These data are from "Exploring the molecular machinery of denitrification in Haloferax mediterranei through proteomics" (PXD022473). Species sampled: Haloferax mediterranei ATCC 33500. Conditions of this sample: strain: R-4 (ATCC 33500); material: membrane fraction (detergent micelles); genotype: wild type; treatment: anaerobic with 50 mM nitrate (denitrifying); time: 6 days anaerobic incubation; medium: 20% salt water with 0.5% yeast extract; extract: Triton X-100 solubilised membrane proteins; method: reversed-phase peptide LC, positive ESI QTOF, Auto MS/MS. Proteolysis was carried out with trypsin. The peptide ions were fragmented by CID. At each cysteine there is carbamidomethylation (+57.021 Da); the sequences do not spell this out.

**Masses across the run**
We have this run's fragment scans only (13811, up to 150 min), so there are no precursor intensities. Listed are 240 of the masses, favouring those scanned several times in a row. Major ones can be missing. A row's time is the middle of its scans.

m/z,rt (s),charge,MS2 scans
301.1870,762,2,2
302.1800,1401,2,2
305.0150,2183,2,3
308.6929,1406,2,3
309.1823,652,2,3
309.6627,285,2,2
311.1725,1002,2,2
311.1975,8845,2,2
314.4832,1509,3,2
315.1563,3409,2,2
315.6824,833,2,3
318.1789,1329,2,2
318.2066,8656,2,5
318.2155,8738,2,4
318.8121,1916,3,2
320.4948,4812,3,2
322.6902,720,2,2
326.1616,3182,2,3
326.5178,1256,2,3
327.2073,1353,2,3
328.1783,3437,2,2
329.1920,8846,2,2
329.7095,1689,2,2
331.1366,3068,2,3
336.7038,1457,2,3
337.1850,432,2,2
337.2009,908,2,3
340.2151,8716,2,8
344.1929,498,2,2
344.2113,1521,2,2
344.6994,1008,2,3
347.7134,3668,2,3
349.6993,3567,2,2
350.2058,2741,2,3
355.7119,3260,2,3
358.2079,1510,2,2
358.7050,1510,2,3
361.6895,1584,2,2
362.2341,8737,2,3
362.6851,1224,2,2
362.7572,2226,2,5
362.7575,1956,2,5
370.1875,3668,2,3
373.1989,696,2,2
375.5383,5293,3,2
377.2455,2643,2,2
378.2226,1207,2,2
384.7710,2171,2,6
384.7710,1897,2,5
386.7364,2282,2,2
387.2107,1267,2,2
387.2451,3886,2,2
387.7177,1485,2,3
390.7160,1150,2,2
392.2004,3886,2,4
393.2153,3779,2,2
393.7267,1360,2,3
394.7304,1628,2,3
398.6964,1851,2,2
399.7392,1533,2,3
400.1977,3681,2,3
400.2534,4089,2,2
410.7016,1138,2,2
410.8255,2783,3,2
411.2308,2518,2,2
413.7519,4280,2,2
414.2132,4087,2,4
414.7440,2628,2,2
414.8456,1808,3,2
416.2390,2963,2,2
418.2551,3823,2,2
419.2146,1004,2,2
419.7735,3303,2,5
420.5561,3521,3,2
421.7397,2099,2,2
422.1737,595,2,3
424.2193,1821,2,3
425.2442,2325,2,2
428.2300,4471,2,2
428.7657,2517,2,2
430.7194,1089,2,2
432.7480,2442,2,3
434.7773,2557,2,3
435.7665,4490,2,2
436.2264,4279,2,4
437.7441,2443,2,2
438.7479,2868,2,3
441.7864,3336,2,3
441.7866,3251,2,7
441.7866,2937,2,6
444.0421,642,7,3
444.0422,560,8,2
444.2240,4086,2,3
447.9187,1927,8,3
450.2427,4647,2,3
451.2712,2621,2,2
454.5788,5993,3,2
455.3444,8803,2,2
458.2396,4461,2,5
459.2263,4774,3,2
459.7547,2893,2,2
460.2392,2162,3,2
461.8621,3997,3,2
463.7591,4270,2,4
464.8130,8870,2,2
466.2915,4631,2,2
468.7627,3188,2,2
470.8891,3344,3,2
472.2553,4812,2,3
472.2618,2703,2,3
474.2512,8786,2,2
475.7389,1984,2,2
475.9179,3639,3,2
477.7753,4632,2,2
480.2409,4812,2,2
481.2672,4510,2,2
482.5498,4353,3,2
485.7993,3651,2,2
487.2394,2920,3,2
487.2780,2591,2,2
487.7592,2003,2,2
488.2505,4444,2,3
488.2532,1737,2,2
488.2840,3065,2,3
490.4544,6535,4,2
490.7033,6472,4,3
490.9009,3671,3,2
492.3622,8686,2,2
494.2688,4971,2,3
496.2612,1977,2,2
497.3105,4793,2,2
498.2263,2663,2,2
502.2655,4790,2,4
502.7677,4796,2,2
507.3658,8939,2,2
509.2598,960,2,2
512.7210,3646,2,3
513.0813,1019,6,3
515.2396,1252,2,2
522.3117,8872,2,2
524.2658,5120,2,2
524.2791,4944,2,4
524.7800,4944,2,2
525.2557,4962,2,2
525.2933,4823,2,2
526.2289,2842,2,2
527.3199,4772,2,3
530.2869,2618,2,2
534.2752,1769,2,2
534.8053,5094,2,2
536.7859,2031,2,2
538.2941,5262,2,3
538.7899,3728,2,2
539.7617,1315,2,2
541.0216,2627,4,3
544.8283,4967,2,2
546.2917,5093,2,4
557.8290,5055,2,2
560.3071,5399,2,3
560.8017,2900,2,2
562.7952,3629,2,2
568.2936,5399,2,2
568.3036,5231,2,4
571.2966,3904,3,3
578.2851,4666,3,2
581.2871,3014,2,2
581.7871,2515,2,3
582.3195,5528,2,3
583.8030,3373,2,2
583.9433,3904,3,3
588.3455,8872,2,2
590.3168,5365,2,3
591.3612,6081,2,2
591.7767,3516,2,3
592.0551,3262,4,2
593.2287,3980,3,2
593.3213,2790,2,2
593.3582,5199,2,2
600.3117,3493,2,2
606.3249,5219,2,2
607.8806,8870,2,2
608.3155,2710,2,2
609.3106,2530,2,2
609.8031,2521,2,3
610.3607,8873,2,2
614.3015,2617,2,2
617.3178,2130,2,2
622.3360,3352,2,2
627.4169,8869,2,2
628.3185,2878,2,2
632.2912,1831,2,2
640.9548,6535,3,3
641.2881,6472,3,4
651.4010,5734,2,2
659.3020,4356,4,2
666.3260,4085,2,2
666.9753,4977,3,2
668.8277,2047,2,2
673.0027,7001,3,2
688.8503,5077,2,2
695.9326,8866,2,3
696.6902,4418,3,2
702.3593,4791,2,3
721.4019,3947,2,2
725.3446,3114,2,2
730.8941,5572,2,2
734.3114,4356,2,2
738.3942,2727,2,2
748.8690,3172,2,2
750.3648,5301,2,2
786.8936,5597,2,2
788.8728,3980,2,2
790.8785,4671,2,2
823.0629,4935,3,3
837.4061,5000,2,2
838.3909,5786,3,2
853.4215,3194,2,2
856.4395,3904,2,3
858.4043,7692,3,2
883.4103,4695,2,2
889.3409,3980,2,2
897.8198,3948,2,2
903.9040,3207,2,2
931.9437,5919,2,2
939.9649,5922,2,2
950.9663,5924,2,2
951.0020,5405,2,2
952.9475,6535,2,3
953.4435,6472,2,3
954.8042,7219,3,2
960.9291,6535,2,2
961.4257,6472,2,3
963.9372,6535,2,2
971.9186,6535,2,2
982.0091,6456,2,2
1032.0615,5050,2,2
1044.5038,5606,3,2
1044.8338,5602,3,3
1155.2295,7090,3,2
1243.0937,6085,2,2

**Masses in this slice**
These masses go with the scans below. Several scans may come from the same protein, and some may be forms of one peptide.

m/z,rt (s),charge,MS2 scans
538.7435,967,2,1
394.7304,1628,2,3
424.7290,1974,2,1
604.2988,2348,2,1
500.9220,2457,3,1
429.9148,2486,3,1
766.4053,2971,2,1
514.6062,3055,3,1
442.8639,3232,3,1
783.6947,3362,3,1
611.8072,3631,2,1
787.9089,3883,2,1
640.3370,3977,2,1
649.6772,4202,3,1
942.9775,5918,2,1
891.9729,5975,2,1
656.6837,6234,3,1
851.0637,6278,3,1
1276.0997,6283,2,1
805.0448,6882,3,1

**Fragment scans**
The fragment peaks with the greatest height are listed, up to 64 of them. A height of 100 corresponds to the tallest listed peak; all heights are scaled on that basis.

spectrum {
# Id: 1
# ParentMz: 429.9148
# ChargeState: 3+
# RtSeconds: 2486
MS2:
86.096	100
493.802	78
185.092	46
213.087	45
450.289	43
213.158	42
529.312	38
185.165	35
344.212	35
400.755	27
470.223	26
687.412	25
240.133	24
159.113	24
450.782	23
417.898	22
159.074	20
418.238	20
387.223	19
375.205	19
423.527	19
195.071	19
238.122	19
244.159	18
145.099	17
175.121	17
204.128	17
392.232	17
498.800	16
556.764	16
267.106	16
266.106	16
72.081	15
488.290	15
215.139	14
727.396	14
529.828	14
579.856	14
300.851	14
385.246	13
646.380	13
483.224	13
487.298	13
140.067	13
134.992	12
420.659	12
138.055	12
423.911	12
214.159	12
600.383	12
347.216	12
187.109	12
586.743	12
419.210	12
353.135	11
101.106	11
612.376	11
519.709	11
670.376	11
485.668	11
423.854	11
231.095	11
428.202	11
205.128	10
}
First choice: ETASVISLSRPK
P(correct): 99%
Source protein: ABC-type branched-chain amino acid transport system, permease protein II (livM, I3R8C7)
Matched peaks: 487.298: y4 | 600.383: y5 +L | 687.412: y6 +S | 344.212: y6(2+) | 400.755: y7(2+) +I | 450.289: y8(2+) +V | 493.802: y9(2+) +S | 529.312: y10(2+) +A | 579.856: y11(2+) +T | 231.095: b2 +ET | 670.376: y6-NH3 | 392.232: y7-NH3(2+) | 213.087: b2-H2O | 470.223: b5-H2O | 423.911: precursor-H2O(3+) | 387.223: internal SVIS | 72.081: imm. V | 86.096: imm. L/I | 101.106: imm. K

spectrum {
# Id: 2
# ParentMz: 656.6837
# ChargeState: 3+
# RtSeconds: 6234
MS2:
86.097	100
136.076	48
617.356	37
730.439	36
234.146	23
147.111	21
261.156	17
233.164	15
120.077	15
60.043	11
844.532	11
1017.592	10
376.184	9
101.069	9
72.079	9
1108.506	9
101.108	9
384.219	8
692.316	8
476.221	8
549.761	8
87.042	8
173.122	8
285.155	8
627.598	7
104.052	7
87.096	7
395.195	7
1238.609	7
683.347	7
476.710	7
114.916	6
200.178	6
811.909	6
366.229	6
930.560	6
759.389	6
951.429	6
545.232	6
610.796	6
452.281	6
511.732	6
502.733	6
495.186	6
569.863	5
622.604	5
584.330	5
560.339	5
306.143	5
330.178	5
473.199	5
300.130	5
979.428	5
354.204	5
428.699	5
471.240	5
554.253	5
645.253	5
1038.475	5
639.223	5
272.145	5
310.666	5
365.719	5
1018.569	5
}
First choice: FLDINQGYSSLLGNVLSK
P(correct): 99%
Source protein: ABC transporter substrate-binding protein (BM92_19575, M0IQ54)
Matched peaks: 147.111: y1 +K | 234.146: y2 +S | 560.339: y5 +NVL | 617.356: y6 +G | 730.439: y7 +L | 365.719: y7(2+) | 930.560: y9 +SL | 1017.592: y10 +S | 261.156: b2 +FL | 376.184: b3 +D | 1038.475: b9 | 1238.609: b11 +SL | 1108.506: b10-NH3 | 233.164: a2 | 285.155: internal LGN | 300.130: internal NQG | 384.219: internal LGNV | 60.043: imm. S | 72.079: imm. V | 86.097: imm. L/I | 101.069: imm. Q | 101.108: imm. K | 120.077: imm. F | 136.076: imm. Y

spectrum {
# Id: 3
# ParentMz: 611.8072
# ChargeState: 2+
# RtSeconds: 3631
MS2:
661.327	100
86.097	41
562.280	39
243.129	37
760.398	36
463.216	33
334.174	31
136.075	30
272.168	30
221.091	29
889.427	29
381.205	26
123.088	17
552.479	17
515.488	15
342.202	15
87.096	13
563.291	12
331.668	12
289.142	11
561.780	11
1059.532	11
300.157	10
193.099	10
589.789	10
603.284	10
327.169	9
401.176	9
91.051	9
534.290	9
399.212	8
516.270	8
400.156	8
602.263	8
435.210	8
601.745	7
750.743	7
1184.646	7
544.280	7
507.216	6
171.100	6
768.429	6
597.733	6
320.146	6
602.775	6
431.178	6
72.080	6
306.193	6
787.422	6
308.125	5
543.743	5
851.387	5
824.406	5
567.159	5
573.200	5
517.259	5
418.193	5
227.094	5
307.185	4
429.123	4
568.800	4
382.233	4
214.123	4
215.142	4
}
First choice: YGLEVPEYPR
P(correct): 99%
Source protein: 1,2-phenylacetyl-CoA epoxidase subunit A (paaA, I3RB89)
Matched peaks: 272.168: y2 +PR | 661.327: y5 +PEY | 760.398: y6 +V | 889.427: y7 +E | 1059.532: y9 +GL | 221.091: b2 +YG | 334.174: b3 +L | 463.216: b4 +E | 562.280: b5 +V | 544.280: b5-H2O | 193.099: a2 | 534.290: a5 | 603.284: precursor-NH3(2+) | 342.202: internal LEV | 72.080: imm. V | 86.097: imm. L/I | 136.075: imm. Y

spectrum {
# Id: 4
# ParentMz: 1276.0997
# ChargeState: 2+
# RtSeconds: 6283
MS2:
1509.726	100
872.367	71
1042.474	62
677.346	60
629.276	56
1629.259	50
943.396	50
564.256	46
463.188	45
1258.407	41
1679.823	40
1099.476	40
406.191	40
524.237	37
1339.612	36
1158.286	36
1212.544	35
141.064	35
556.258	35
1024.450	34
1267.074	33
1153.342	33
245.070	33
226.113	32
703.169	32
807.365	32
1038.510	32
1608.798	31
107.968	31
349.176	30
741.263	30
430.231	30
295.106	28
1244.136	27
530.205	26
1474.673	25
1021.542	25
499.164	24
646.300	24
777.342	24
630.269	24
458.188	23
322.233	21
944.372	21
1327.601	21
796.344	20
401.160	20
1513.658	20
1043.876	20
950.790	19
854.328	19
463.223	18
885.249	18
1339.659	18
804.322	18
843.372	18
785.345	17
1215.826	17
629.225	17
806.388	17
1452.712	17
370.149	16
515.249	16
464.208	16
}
First choice: DLGDEVDGAAVGIDGFTLELTGGSDK
P(correct): 99%
Source protein: Small ribosomal subunit protein eS6 (rps6E, I3R5R7)
Matched peaks: 349.176: y3 +SDK | 406.191: y4 +G | 463.223: y5 +G | 564.256: y6 +T | 677.346: y7 +L | 806.388: y8 +E | 1339.659: y13 | 1452.712: y14 +I | 1509.726: y15 +G | 1608.798: y16 +V | 1679.823: y17 +A | 401.160: b4 | 530.205: b5 +E | 629.276: b6 +V | 872.367: b9 +DGA | 943.396: b10 +A | 1042.474: b11 +V | 1099.476: b12 +G | 1327.601: b14 +ID | 1024.450: b11-H2O | 1513.658: b16-H2O

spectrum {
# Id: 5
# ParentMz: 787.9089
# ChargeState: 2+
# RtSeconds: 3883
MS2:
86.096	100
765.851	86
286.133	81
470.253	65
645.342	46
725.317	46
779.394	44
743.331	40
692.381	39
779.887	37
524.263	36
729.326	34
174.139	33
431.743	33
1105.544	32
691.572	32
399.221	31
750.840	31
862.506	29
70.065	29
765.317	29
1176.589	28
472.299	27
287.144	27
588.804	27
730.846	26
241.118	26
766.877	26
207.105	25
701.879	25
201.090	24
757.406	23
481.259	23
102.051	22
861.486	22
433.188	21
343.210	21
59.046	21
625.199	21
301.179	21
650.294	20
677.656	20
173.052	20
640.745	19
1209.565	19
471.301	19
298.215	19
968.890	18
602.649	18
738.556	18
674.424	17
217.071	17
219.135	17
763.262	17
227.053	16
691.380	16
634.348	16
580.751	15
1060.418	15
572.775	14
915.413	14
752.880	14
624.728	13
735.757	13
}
First choice: (carb)-EILAEDGIGYKPAR
P(correct): 90%
Source protein: Small ribosomal subunit protein eS6 (rps6E, I3R5R7)
Matched peaks: 343.210: y3 +PAR | 471.301: y4 +K | 691.380: y6 +GY | 861.486: y8 +GI | 1105.544: y10 +ED | 1176.589: y11 +A | 588.804: y11(2+) | 645.342: y12(2+) +L | 701.879: y13(2+) +I | 173.052: b1 +(carb)-E | 286.133: b2 +I | 399.221: b3 +L | 470.253: b4 +A | 779.394: precursor-NH3(2+) | 70.065: imm. P | 86.096: imm. L/I

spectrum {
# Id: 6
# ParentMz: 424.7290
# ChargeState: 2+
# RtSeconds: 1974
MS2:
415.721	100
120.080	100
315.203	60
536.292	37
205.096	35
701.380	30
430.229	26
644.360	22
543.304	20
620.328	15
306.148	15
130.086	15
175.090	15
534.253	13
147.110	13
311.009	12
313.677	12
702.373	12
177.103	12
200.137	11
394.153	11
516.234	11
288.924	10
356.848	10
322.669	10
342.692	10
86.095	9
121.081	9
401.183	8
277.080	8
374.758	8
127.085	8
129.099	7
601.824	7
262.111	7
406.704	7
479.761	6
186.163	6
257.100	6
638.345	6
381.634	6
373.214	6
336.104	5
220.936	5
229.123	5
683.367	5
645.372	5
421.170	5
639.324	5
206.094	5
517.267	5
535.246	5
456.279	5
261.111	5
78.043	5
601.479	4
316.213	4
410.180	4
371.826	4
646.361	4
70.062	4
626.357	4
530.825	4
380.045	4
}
First choice: FGTIDPAK
P(correct): 99%
Source protein: ABC transporter substrate-binding protein (BM92_19575, M0IQ54)
Matched peaks: 147.110: y1 +K | 315.203: y3 +PA | 430.229: y4 +D | 543.304: y5 +I | 644.360: y6 +T | 701.380: y7 +G | 205.096: b2 +FG | 306.148: b3 +T | 534.253: b5 +ID | 130.086: y1-NH3 | 200.137: y2-H2O | 626.357: y6-H2O | 313.677: y6-H2O(2+) | 683.367: y7-H2O | 177.103: a2 | 415.721: precursor-H2O(2+) | 70.062: imm. P | 86.095: imm. L/I | 120.080: imm. F

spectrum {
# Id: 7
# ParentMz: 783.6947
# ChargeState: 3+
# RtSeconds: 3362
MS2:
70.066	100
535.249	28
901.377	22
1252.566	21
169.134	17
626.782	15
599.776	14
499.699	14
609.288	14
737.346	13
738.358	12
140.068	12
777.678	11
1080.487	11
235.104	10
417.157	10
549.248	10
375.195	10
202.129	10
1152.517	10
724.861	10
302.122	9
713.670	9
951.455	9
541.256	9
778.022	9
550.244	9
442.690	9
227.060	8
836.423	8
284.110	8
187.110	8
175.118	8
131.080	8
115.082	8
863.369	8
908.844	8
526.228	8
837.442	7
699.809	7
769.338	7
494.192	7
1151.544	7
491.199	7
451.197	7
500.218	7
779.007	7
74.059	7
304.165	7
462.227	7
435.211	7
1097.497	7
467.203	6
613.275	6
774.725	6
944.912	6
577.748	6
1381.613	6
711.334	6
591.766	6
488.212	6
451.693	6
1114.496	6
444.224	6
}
First choice: EGATFHSGNPVTAEDVQFSAER
P(correct): 99%
Source protein: ABC transporter substrate-binding protein (BM92_19575, M0IQ54)
Matched peaks: 175.118: y1 +R | 304.165: y2 +E | 375.195: y3 +A | 462.227: y4 +S | 609.288: y5 +F | 737.346: y6 +Q | 836.423: y7 +V | 951.455: y8 +D | 1080.487: y9 +E | 1151.544: y10 +A | 1252.566: y11 +T | 626.782: y11(2+) | 724.861: y13(2+) +PV | 901.377: b9 | 451.197: b9(2+) | 1097.497: b11 +PV | 549.248: b11(2+) | 599.776: b12(2+) +T | 699.809: b14(2+) +AE | 444.224: y4-H2O | 488.212: b5-H2O | 769.338: b8-H2O | 491.199: b10-NH3(2+) | 1381.613: b14-NH3 | 777.678: precursor-H2O(3+) | 778.022: precursor-NH3(3+) | 235.104: internal FS | 417.157: internal TAED | 70.066: imm. P | 74.059: imm. T

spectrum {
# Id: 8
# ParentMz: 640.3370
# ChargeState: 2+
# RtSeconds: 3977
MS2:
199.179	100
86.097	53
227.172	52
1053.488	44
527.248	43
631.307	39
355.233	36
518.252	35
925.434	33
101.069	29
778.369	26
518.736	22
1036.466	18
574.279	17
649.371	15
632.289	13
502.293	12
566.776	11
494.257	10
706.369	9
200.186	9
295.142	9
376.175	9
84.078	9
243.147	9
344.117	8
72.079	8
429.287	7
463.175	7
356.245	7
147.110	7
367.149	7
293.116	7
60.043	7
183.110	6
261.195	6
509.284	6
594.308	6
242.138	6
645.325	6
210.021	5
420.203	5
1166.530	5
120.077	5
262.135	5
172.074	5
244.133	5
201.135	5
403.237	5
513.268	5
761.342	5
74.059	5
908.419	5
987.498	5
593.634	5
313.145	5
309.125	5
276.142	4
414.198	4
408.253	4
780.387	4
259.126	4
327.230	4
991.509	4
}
First choice: IIQFFGPTNDK
P(correct): 99%
Source protein: 1,2-phenylacetyl-CoA epoxidase subunit A (paaA, I3RB89)
Matched peaks: 147.110: y1 +K | 262.135: y2 +D | 376.175: y3 +N | 574.279: y5 +PT | 631.307: y6 +G | 778.369: y7 +F | 925.434: y8 +F | 1053.488: y9 +Q | 527.248: y9(2+) | 227.172: b2 +II | 355.233: b3 +Q | 502.293: b4 +F | 649.371: b5 +F | 244.133: y2-H2O | 761.342: y7-NH3 | 908.419: y8-NH3 | 1036.466: y9-NH3 | 518.252: y9-H2O(2+) | 518.736: y9-NH3(2+) | 199.179: a2 | 327.230: a3 | 295.142: internal FF | 74.059: imm. T | 86.097: imm. L/I | 101.069: imm. Q | 120.077: imm. F

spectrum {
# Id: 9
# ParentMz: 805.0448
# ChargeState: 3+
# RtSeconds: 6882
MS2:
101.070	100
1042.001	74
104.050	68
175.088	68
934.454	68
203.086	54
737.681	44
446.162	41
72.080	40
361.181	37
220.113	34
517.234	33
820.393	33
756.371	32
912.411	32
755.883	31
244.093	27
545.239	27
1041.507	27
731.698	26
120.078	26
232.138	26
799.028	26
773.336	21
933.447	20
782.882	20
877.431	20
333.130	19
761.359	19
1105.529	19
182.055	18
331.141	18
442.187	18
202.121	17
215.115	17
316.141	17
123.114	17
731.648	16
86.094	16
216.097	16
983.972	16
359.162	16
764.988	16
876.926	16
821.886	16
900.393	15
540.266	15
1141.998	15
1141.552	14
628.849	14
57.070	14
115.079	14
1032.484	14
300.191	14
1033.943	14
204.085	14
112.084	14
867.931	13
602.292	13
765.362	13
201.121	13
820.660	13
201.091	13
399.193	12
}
First choice: no peptide assigned

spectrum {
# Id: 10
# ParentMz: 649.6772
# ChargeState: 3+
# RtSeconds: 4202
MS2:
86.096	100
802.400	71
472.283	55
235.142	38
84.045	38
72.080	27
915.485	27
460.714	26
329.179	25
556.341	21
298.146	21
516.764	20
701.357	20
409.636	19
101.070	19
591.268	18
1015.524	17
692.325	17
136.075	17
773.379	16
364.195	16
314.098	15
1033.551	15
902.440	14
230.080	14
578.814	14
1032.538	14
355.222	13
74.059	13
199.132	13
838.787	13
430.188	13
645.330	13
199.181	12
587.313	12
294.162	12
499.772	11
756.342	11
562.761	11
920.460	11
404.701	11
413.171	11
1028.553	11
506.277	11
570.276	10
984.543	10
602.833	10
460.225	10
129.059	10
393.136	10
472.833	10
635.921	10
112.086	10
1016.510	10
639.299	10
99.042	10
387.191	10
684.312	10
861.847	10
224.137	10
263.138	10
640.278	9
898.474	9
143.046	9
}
First choice: VYDNVTVQIITNDPTVR
P(correct): 99%
Source protein: ABC transporter substrate-binding protein (BM92_19575, M0IQ54)
Matched peaks: 472.283: y4 | 587.313: y5 +D | 294.162: y5(2+) | 701.357: y6 +N | 802.400: y7 +T | 915.485: y8 +I | 1028.553: y9 +I | 578.814: y10(2+) +Q | 263.138: b2 +VY | 591.268: b5 +DNV | 692.325: b6 +T | 1032.538: b9 +VQI | 898.474: y8-NH3 | 506.277: y9-NH3(2+) | 773.379: b7-H2O | 902.440: b8-NH3 | 1015.524: b9-NH3 | 235.142: a2 | 329.179: internal TVQ | 393.136: internal YDN | 430.188: internal DNVT | 72.080: imm. V | 74.059: imm. T | 84.045: imm. Q-NH3 | 86.096: imm. L/I | 101.070: imm. Q | 112.086: imm. R-NH3 | 136.075: imm. Y

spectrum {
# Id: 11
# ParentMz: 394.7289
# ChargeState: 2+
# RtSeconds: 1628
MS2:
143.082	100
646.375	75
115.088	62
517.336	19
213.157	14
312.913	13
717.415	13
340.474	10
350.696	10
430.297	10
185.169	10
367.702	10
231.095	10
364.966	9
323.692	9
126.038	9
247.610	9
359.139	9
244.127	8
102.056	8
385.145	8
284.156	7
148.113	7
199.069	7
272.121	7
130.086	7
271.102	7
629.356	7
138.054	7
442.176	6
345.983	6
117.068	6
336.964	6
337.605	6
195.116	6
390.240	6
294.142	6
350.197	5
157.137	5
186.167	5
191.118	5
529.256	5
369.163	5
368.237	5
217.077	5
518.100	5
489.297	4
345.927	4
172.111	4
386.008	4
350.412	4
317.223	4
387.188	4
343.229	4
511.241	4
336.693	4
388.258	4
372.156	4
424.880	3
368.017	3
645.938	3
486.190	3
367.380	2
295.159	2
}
First choice: AAESLGIK
P(correct): 99%
Source protein: 1,2-phenylacetyl-CoA epoxidase subunit A (paaA, I3RB89)
Matched peaks: 317.223: y3 +GIK | 430.297: y4 +L | 517.336: y5 +S | 646.375: y6 +E | 323.692: y6(2+) | 717.415: y7 +A | 143.082: b2 +AA | 272.121: b3 +E | 529.256: b6 +SLG | 130.086: y1-NH3 | 629.356: y6-NH3 | 350.696: y7-NH3(2+) | 511.241: b6-H2O | 115.088: a2 | 244.127: a3 | 387.188: internal ESLG | 102.056: imm. E

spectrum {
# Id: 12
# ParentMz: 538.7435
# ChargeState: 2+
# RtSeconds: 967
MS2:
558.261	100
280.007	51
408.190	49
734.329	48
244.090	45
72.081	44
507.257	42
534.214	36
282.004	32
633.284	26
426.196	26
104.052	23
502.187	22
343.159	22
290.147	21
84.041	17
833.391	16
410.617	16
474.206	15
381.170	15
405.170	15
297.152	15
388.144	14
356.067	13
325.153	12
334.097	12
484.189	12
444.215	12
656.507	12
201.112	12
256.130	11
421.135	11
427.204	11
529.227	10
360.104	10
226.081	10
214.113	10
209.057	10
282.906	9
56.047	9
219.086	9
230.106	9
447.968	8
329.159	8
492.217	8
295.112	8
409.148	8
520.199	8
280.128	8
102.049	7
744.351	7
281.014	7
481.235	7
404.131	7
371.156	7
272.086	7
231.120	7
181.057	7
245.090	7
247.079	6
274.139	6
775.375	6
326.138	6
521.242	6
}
First choice: ENVTVEDDR
P(correct): 99%
Source protein: ABC transporter substrate-binding protein (BM92_19575, M0IQ54)
Matched peaks: 290.147: y2 +DR | 405.170: y3 +D | 534.214: y4 +E | 633.284: y5 +V | 734.329: y6 +T | 833.391: y7 +V | 244.090: b2 +EN | 343.159: b3 +V | 444.215: b4 +T | 388.144: y3-NH3 | 408.190: y7-H2O(2+) | 226.081: b2-H2O | 325.153: b3-H2O | 326.138: b3-NH3 | 426.196: b4-H2O | 360.104: internal EDD | 72.081: imm. V

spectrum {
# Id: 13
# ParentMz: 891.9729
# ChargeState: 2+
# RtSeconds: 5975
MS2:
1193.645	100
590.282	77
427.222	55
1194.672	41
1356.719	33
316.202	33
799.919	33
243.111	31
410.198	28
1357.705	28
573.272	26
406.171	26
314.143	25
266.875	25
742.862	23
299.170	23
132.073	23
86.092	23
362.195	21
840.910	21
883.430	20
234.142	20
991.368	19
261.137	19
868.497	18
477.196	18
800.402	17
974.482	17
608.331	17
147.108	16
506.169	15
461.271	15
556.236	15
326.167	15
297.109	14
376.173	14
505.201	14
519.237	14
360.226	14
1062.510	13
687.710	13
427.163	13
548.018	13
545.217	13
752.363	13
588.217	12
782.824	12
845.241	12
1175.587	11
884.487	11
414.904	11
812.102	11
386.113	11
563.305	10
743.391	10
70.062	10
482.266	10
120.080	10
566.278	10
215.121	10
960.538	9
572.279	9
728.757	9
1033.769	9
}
First choice: IANQYPDLFIFVQSK
P(correct): 99%
Source protein: ABC transporter substrate-binding protein (BM92_19575, M0IQ54)
Matched peaks: 147.108: y1 +K | 234.142: y2 +S | 362.195: y3 +Q | 461.271: y4 +V | 608.331: y5 +F | 868.497: y7 +FI | 1193.645: y10 +PDL | 1356.719: y11 +Y | 799.919: y13(2+) +NQ | 299.170: b3 +IAN | 427.222: b4 +Q | 590.282: b5 +Y | 1062.510: b9 | 1175.587: b10 +I | 410.198: b4-NH3 | 572.279: b5-H2O | 573.272: b5-NH3 | 314.143: internal ANQ | 326.167: internal PDL | 360.226: internal IFV | 70.062: imm. P | 120.080: imm. F

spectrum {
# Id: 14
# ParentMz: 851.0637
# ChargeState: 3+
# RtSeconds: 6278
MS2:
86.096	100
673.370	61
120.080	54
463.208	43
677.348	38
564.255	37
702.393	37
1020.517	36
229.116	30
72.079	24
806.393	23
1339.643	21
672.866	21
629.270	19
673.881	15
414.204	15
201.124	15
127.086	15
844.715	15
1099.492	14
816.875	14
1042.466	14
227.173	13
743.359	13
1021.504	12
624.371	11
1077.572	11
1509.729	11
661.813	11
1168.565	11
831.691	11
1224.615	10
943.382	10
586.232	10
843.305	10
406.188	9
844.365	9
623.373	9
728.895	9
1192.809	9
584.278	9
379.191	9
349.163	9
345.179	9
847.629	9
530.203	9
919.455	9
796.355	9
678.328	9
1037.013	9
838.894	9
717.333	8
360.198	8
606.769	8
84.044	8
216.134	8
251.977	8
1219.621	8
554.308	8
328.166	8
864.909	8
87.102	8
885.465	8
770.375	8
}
Same neutral mass as scan 4, in a different charge state and at about the same time. The peaks in common include scan 4's b11, b12, y4, y6, y7, y8, y13 and y15.
First choice: DLGDEVDGAAVGIDGFTLELTGGSDK
P(correct): 90%
Source protein: Small ribosomal subunit protein eS6 (rps6E, I3R5R7)
Matched peaks: 349.163: y3 +SDK | 406.188: y4 +G | 463.208: y5 +G | 564.255: y6 +T | 677.348: y7 +L | 806.393: y8 +E | 919.455: y9 +L | 1020.517: y10 +T | 1224.615: y12 +GF | 1339.643: y13 +D | 1509.729: y15 +GI | 229.116: b2 +DL | 530.203: b5 +GDE | 629.270: b6 +V | 943.382: b10 | 1042.466: b11 +V | 1099.492: b12 +G | 661.813: y13-NH3(2+) | 201.124: a2 | 72.079: imm. V | 84.044: imm. E-H2O | 86.096: imm. L/I | 120.080: imm. F

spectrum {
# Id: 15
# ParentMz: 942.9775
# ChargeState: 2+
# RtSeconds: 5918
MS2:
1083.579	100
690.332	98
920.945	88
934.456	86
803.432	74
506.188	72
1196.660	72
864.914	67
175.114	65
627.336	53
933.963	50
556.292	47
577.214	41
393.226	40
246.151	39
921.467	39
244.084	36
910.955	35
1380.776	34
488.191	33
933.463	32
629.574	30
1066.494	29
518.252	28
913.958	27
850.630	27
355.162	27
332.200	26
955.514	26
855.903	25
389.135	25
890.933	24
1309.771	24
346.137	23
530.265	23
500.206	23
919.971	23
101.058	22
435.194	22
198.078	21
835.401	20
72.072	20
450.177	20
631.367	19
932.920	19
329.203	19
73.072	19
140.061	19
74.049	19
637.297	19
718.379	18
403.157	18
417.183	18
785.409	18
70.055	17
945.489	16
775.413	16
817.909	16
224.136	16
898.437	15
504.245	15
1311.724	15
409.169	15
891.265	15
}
First choice: unidentified

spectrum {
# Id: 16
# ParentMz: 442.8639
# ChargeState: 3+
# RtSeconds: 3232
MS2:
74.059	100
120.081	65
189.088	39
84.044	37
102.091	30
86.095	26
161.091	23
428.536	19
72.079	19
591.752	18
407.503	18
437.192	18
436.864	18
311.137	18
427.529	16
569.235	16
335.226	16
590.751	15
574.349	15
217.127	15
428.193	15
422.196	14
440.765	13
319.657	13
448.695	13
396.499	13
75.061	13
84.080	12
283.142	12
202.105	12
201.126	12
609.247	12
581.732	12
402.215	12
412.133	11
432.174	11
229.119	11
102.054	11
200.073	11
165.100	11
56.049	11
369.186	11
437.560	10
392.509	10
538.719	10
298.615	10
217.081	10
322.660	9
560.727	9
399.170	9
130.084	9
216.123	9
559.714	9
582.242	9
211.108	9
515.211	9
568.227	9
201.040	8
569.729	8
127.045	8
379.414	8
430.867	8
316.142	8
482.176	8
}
First choice: not identified

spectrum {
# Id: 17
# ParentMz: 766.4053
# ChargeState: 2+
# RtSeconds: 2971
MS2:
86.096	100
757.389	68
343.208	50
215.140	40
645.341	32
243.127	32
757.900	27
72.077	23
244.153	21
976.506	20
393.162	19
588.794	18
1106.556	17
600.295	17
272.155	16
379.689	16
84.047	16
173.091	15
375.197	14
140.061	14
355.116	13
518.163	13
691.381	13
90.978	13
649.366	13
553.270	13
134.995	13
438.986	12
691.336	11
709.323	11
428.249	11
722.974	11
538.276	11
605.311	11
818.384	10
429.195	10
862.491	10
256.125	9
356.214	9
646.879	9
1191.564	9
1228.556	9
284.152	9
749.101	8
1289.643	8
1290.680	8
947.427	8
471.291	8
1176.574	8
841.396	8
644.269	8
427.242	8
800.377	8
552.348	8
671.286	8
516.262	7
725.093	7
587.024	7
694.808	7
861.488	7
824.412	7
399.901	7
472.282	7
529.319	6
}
Against scan 5, the neutral mass is about 43.01 Da lighter. Shared peaks include that scan's y3, y4, y6, y8, y11, y11(2+) and y12(2+). Shifted by that mass: scan 5's b2 to 243.127, b3 to 356.214.
First choice: EILAEDGIGYKPAR
P(correct): 90%
Source protein: Small ribosomal subunit protein eS6 (rps6E, I3R5R7)
Matched peaks: 343.208: y3 +PAR | 471.291: y4 +K | 691.381: y6 +GY | 861.488: y8 +GI | 976.506: y9 +D | 553.270: y10(2+) +E | 1176.574: y11 +A | 588.794: y11(2+) | 645.341: y12(2+) +L | 243.127: b2 +EI | 356.214: b3 +L | 538.276: b5-H2O | 215.140: a2 | 757.389: precursor-H2O(2+) | 757.900: precursor-NH3(2+) | 429.195: internal LAED | 86.096: imm. L/I

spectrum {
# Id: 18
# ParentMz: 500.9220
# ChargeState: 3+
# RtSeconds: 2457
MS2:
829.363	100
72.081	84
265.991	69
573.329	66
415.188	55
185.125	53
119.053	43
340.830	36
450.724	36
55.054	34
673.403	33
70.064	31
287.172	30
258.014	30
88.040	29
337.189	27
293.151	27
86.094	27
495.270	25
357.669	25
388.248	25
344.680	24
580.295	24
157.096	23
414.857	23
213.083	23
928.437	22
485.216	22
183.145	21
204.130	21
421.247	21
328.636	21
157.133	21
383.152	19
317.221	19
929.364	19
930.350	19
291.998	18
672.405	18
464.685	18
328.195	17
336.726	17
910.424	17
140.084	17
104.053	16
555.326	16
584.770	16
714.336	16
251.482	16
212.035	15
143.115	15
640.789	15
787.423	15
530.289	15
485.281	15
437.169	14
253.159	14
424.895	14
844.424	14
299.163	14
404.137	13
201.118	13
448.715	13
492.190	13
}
First choice: AIREDEDVANALGK
P(correct): 90%
Source protein: ABC-type branched-chain amino acid transport system, permease protein II (livM, I3R8C7)
Matched peaks: 204.130: y2 +GK | 317.221: y3 +L | 388.248: y4 +A | 573.329: y6 +AN | 287.172: y6(2+) | 672.405: y7 +V | 787.423: y8 +D | 185.125: b2 +AI | 293.151: b5(2+) +RED | 714.336: b6 +E | 357.669: b6(2+) | 829.363: b7 +D | 415.188: b7(2+) | 928.437: b8 +V | 485.281: y5-NH3 | 328.195: y7-NH3(2+) | 910.424: b8-H2O | 157.133: a2 | 72.081: imm. V | 86.094: imm. L/I | 88.040: imm. D

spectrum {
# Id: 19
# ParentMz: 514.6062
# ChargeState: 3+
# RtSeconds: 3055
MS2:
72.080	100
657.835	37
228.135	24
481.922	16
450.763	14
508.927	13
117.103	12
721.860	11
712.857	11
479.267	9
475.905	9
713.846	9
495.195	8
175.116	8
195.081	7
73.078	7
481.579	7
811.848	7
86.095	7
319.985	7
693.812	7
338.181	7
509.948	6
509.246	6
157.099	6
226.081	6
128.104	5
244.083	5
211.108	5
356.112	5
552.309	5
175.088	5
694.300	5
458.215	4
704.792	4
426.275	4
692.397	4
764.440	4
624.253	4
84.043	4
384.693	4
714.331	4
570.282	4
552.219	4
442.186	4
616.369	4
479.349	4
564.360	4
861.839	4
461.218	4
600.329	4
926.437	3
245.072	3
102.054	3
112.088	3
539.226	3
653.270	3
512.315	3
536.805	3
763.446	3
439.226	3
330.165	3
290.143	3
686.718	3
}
First choice: VQDEIGHAQLLYR
P(correct): 99%
Source protein: 1,2-phenylacetyl-CoA epoxidase subunit A (paaA, I3RB89)
Matched peaks: 175.116: y1 +R | 338.181: y2 +Y | 564.360: y4 +LL | 692.397: y5 +Q | 763.446: y6 +A | 450.763: y7(2+) +H | 479.267: y8(2+) +G | 600.329: y10(2+) +EI | 657.835: y11(2+) +D | 721.860: y12(2+) +Q | 228.135: b2 +VQ | 712.857: y12-H2O(2+) | 211.108: b2-NH3 | 508.927: precursor-NH3(3+) | 72.080: imm. V | 86.095: imm. L/I | 102.054: imm. E | 112.088: imm. R-NH3

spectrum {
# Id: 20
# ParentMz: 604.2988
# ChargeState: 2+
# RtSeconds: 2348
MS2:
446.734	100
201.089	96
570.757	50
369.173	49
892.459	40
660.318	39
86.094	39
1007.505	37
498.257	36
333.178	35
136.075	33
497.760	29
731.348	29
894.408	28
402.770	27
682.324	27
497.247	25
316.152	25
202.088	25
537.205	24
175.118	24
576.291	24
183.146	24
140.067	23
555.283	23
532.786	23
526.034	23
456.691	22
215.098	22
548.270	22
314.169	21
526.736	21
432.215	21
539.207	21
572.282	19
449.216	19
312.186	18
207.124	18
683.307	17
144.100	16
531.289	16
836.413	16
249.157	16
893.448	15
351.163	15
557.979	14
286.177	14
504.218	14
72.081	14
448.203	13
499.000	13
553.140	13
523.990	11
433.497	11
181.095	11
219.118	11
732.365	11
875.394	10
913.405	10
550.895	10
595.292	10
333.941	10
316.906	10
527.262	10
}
First choice: AELYAEVQER
P(correct): 99%
Source protein: ABC transporter substrate-binding protein (BM92_19575, M0IQ54)
Matched peaks: 175.118: y1 +R | 432.215: y3 +QE | 531.289: y4 +V | 660.318: y5 +E | 1007.505: y8 +LYA | 201.089: b2 +AE | 314.169: b3 +L | 548.270: b5 +YA | 286.177: a3 | 595.292: precursor-H2O(2+) | 72.081: imm. V | 86.094: imm. L/I | 136.075: imm. Y

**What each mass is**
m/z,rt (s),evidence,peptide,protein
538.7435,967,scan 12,ENVTVEDDR,ABC transporter substrate-binding protein (M0IQ54)
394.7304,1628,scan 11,AAESLGIK,paaA
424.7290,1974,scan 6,FGTIDPAK,ABC transporter substrate-binding protein (M0IQ54)
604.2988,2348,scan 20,AELYAEVQER,ABC transporter substrate-binding protein (M0IQ54)
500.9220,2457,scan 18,AIREDEDVANALGK,livM
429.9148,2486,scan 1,ETASVISLSRPK,livM
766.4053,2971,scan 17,EILAEDGIGYKPAR,rps6E
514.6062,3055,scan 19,VQDEIGHAQLLYR,paaA
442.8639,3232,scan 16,unknown,-
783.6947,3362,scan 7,EGATFHSGNPVTAEDVQFSAER,ABC transporter substrate-binding protein (M0IQ54)
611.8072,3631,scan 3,YGLEVPEYPR,paaA
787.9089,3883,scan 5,(carb)-EILAEDGIGYKPAR,rps6E
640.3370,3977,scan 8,IIQFFGPTNDK,paaA
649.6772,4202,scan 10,VYDNVTVQIITNDPTVR,ABC transporter substrate-binding protein (M0IQ54)
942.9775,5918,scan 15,unknown,-
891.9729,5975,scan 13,IANQYPDLFIFVQSK,ABC transporter substrate-binding protein (M0IQ54)
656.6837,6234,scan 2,FLDINQGYSSLLGNVLSK,ABC transporter substrate-binding protein (M0IQ54)
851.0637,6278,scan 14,DLGDEVDGAAVGIDGFTLELTGGSDK,rps6E
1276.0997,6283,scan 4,DLGDEVDGAAVGIDGFTLELTGGSDK,rps6E
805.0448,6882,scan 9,unknown,-

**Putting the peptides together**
- Scans 1 and 18: 2 peptides of ABC-type branched-chain amino acid transport system, permease protein II (livM, I3R8C7). These scans cover residues 255-268 and 415-426 of its 441 residues.
- Scans 2, 6, 7, 10, 12, 13 and 20: 7 peptides of ABC transporter substrate-binding protein (BM92_19575, M0IQ54). These scans cover residues 84-91, 140-188, 273-289 and 518-542 of its 571 residues.
- Scans 3, 8, 11 and 19: 4 peptides of 1,2-phenylacetyl-CoA epoxidase subunit A (paaA, I3RB89). These scans cover residues 67-87, 190-200 and 235-244 of its 314 residues.
- Scans 4, 5, 14 and 17: 2 peptides of Small ribosomal subunit protein eS6 (rps6E, I3R5R7). These scans cover residues 33-58 and 74-87 of its 133 residues.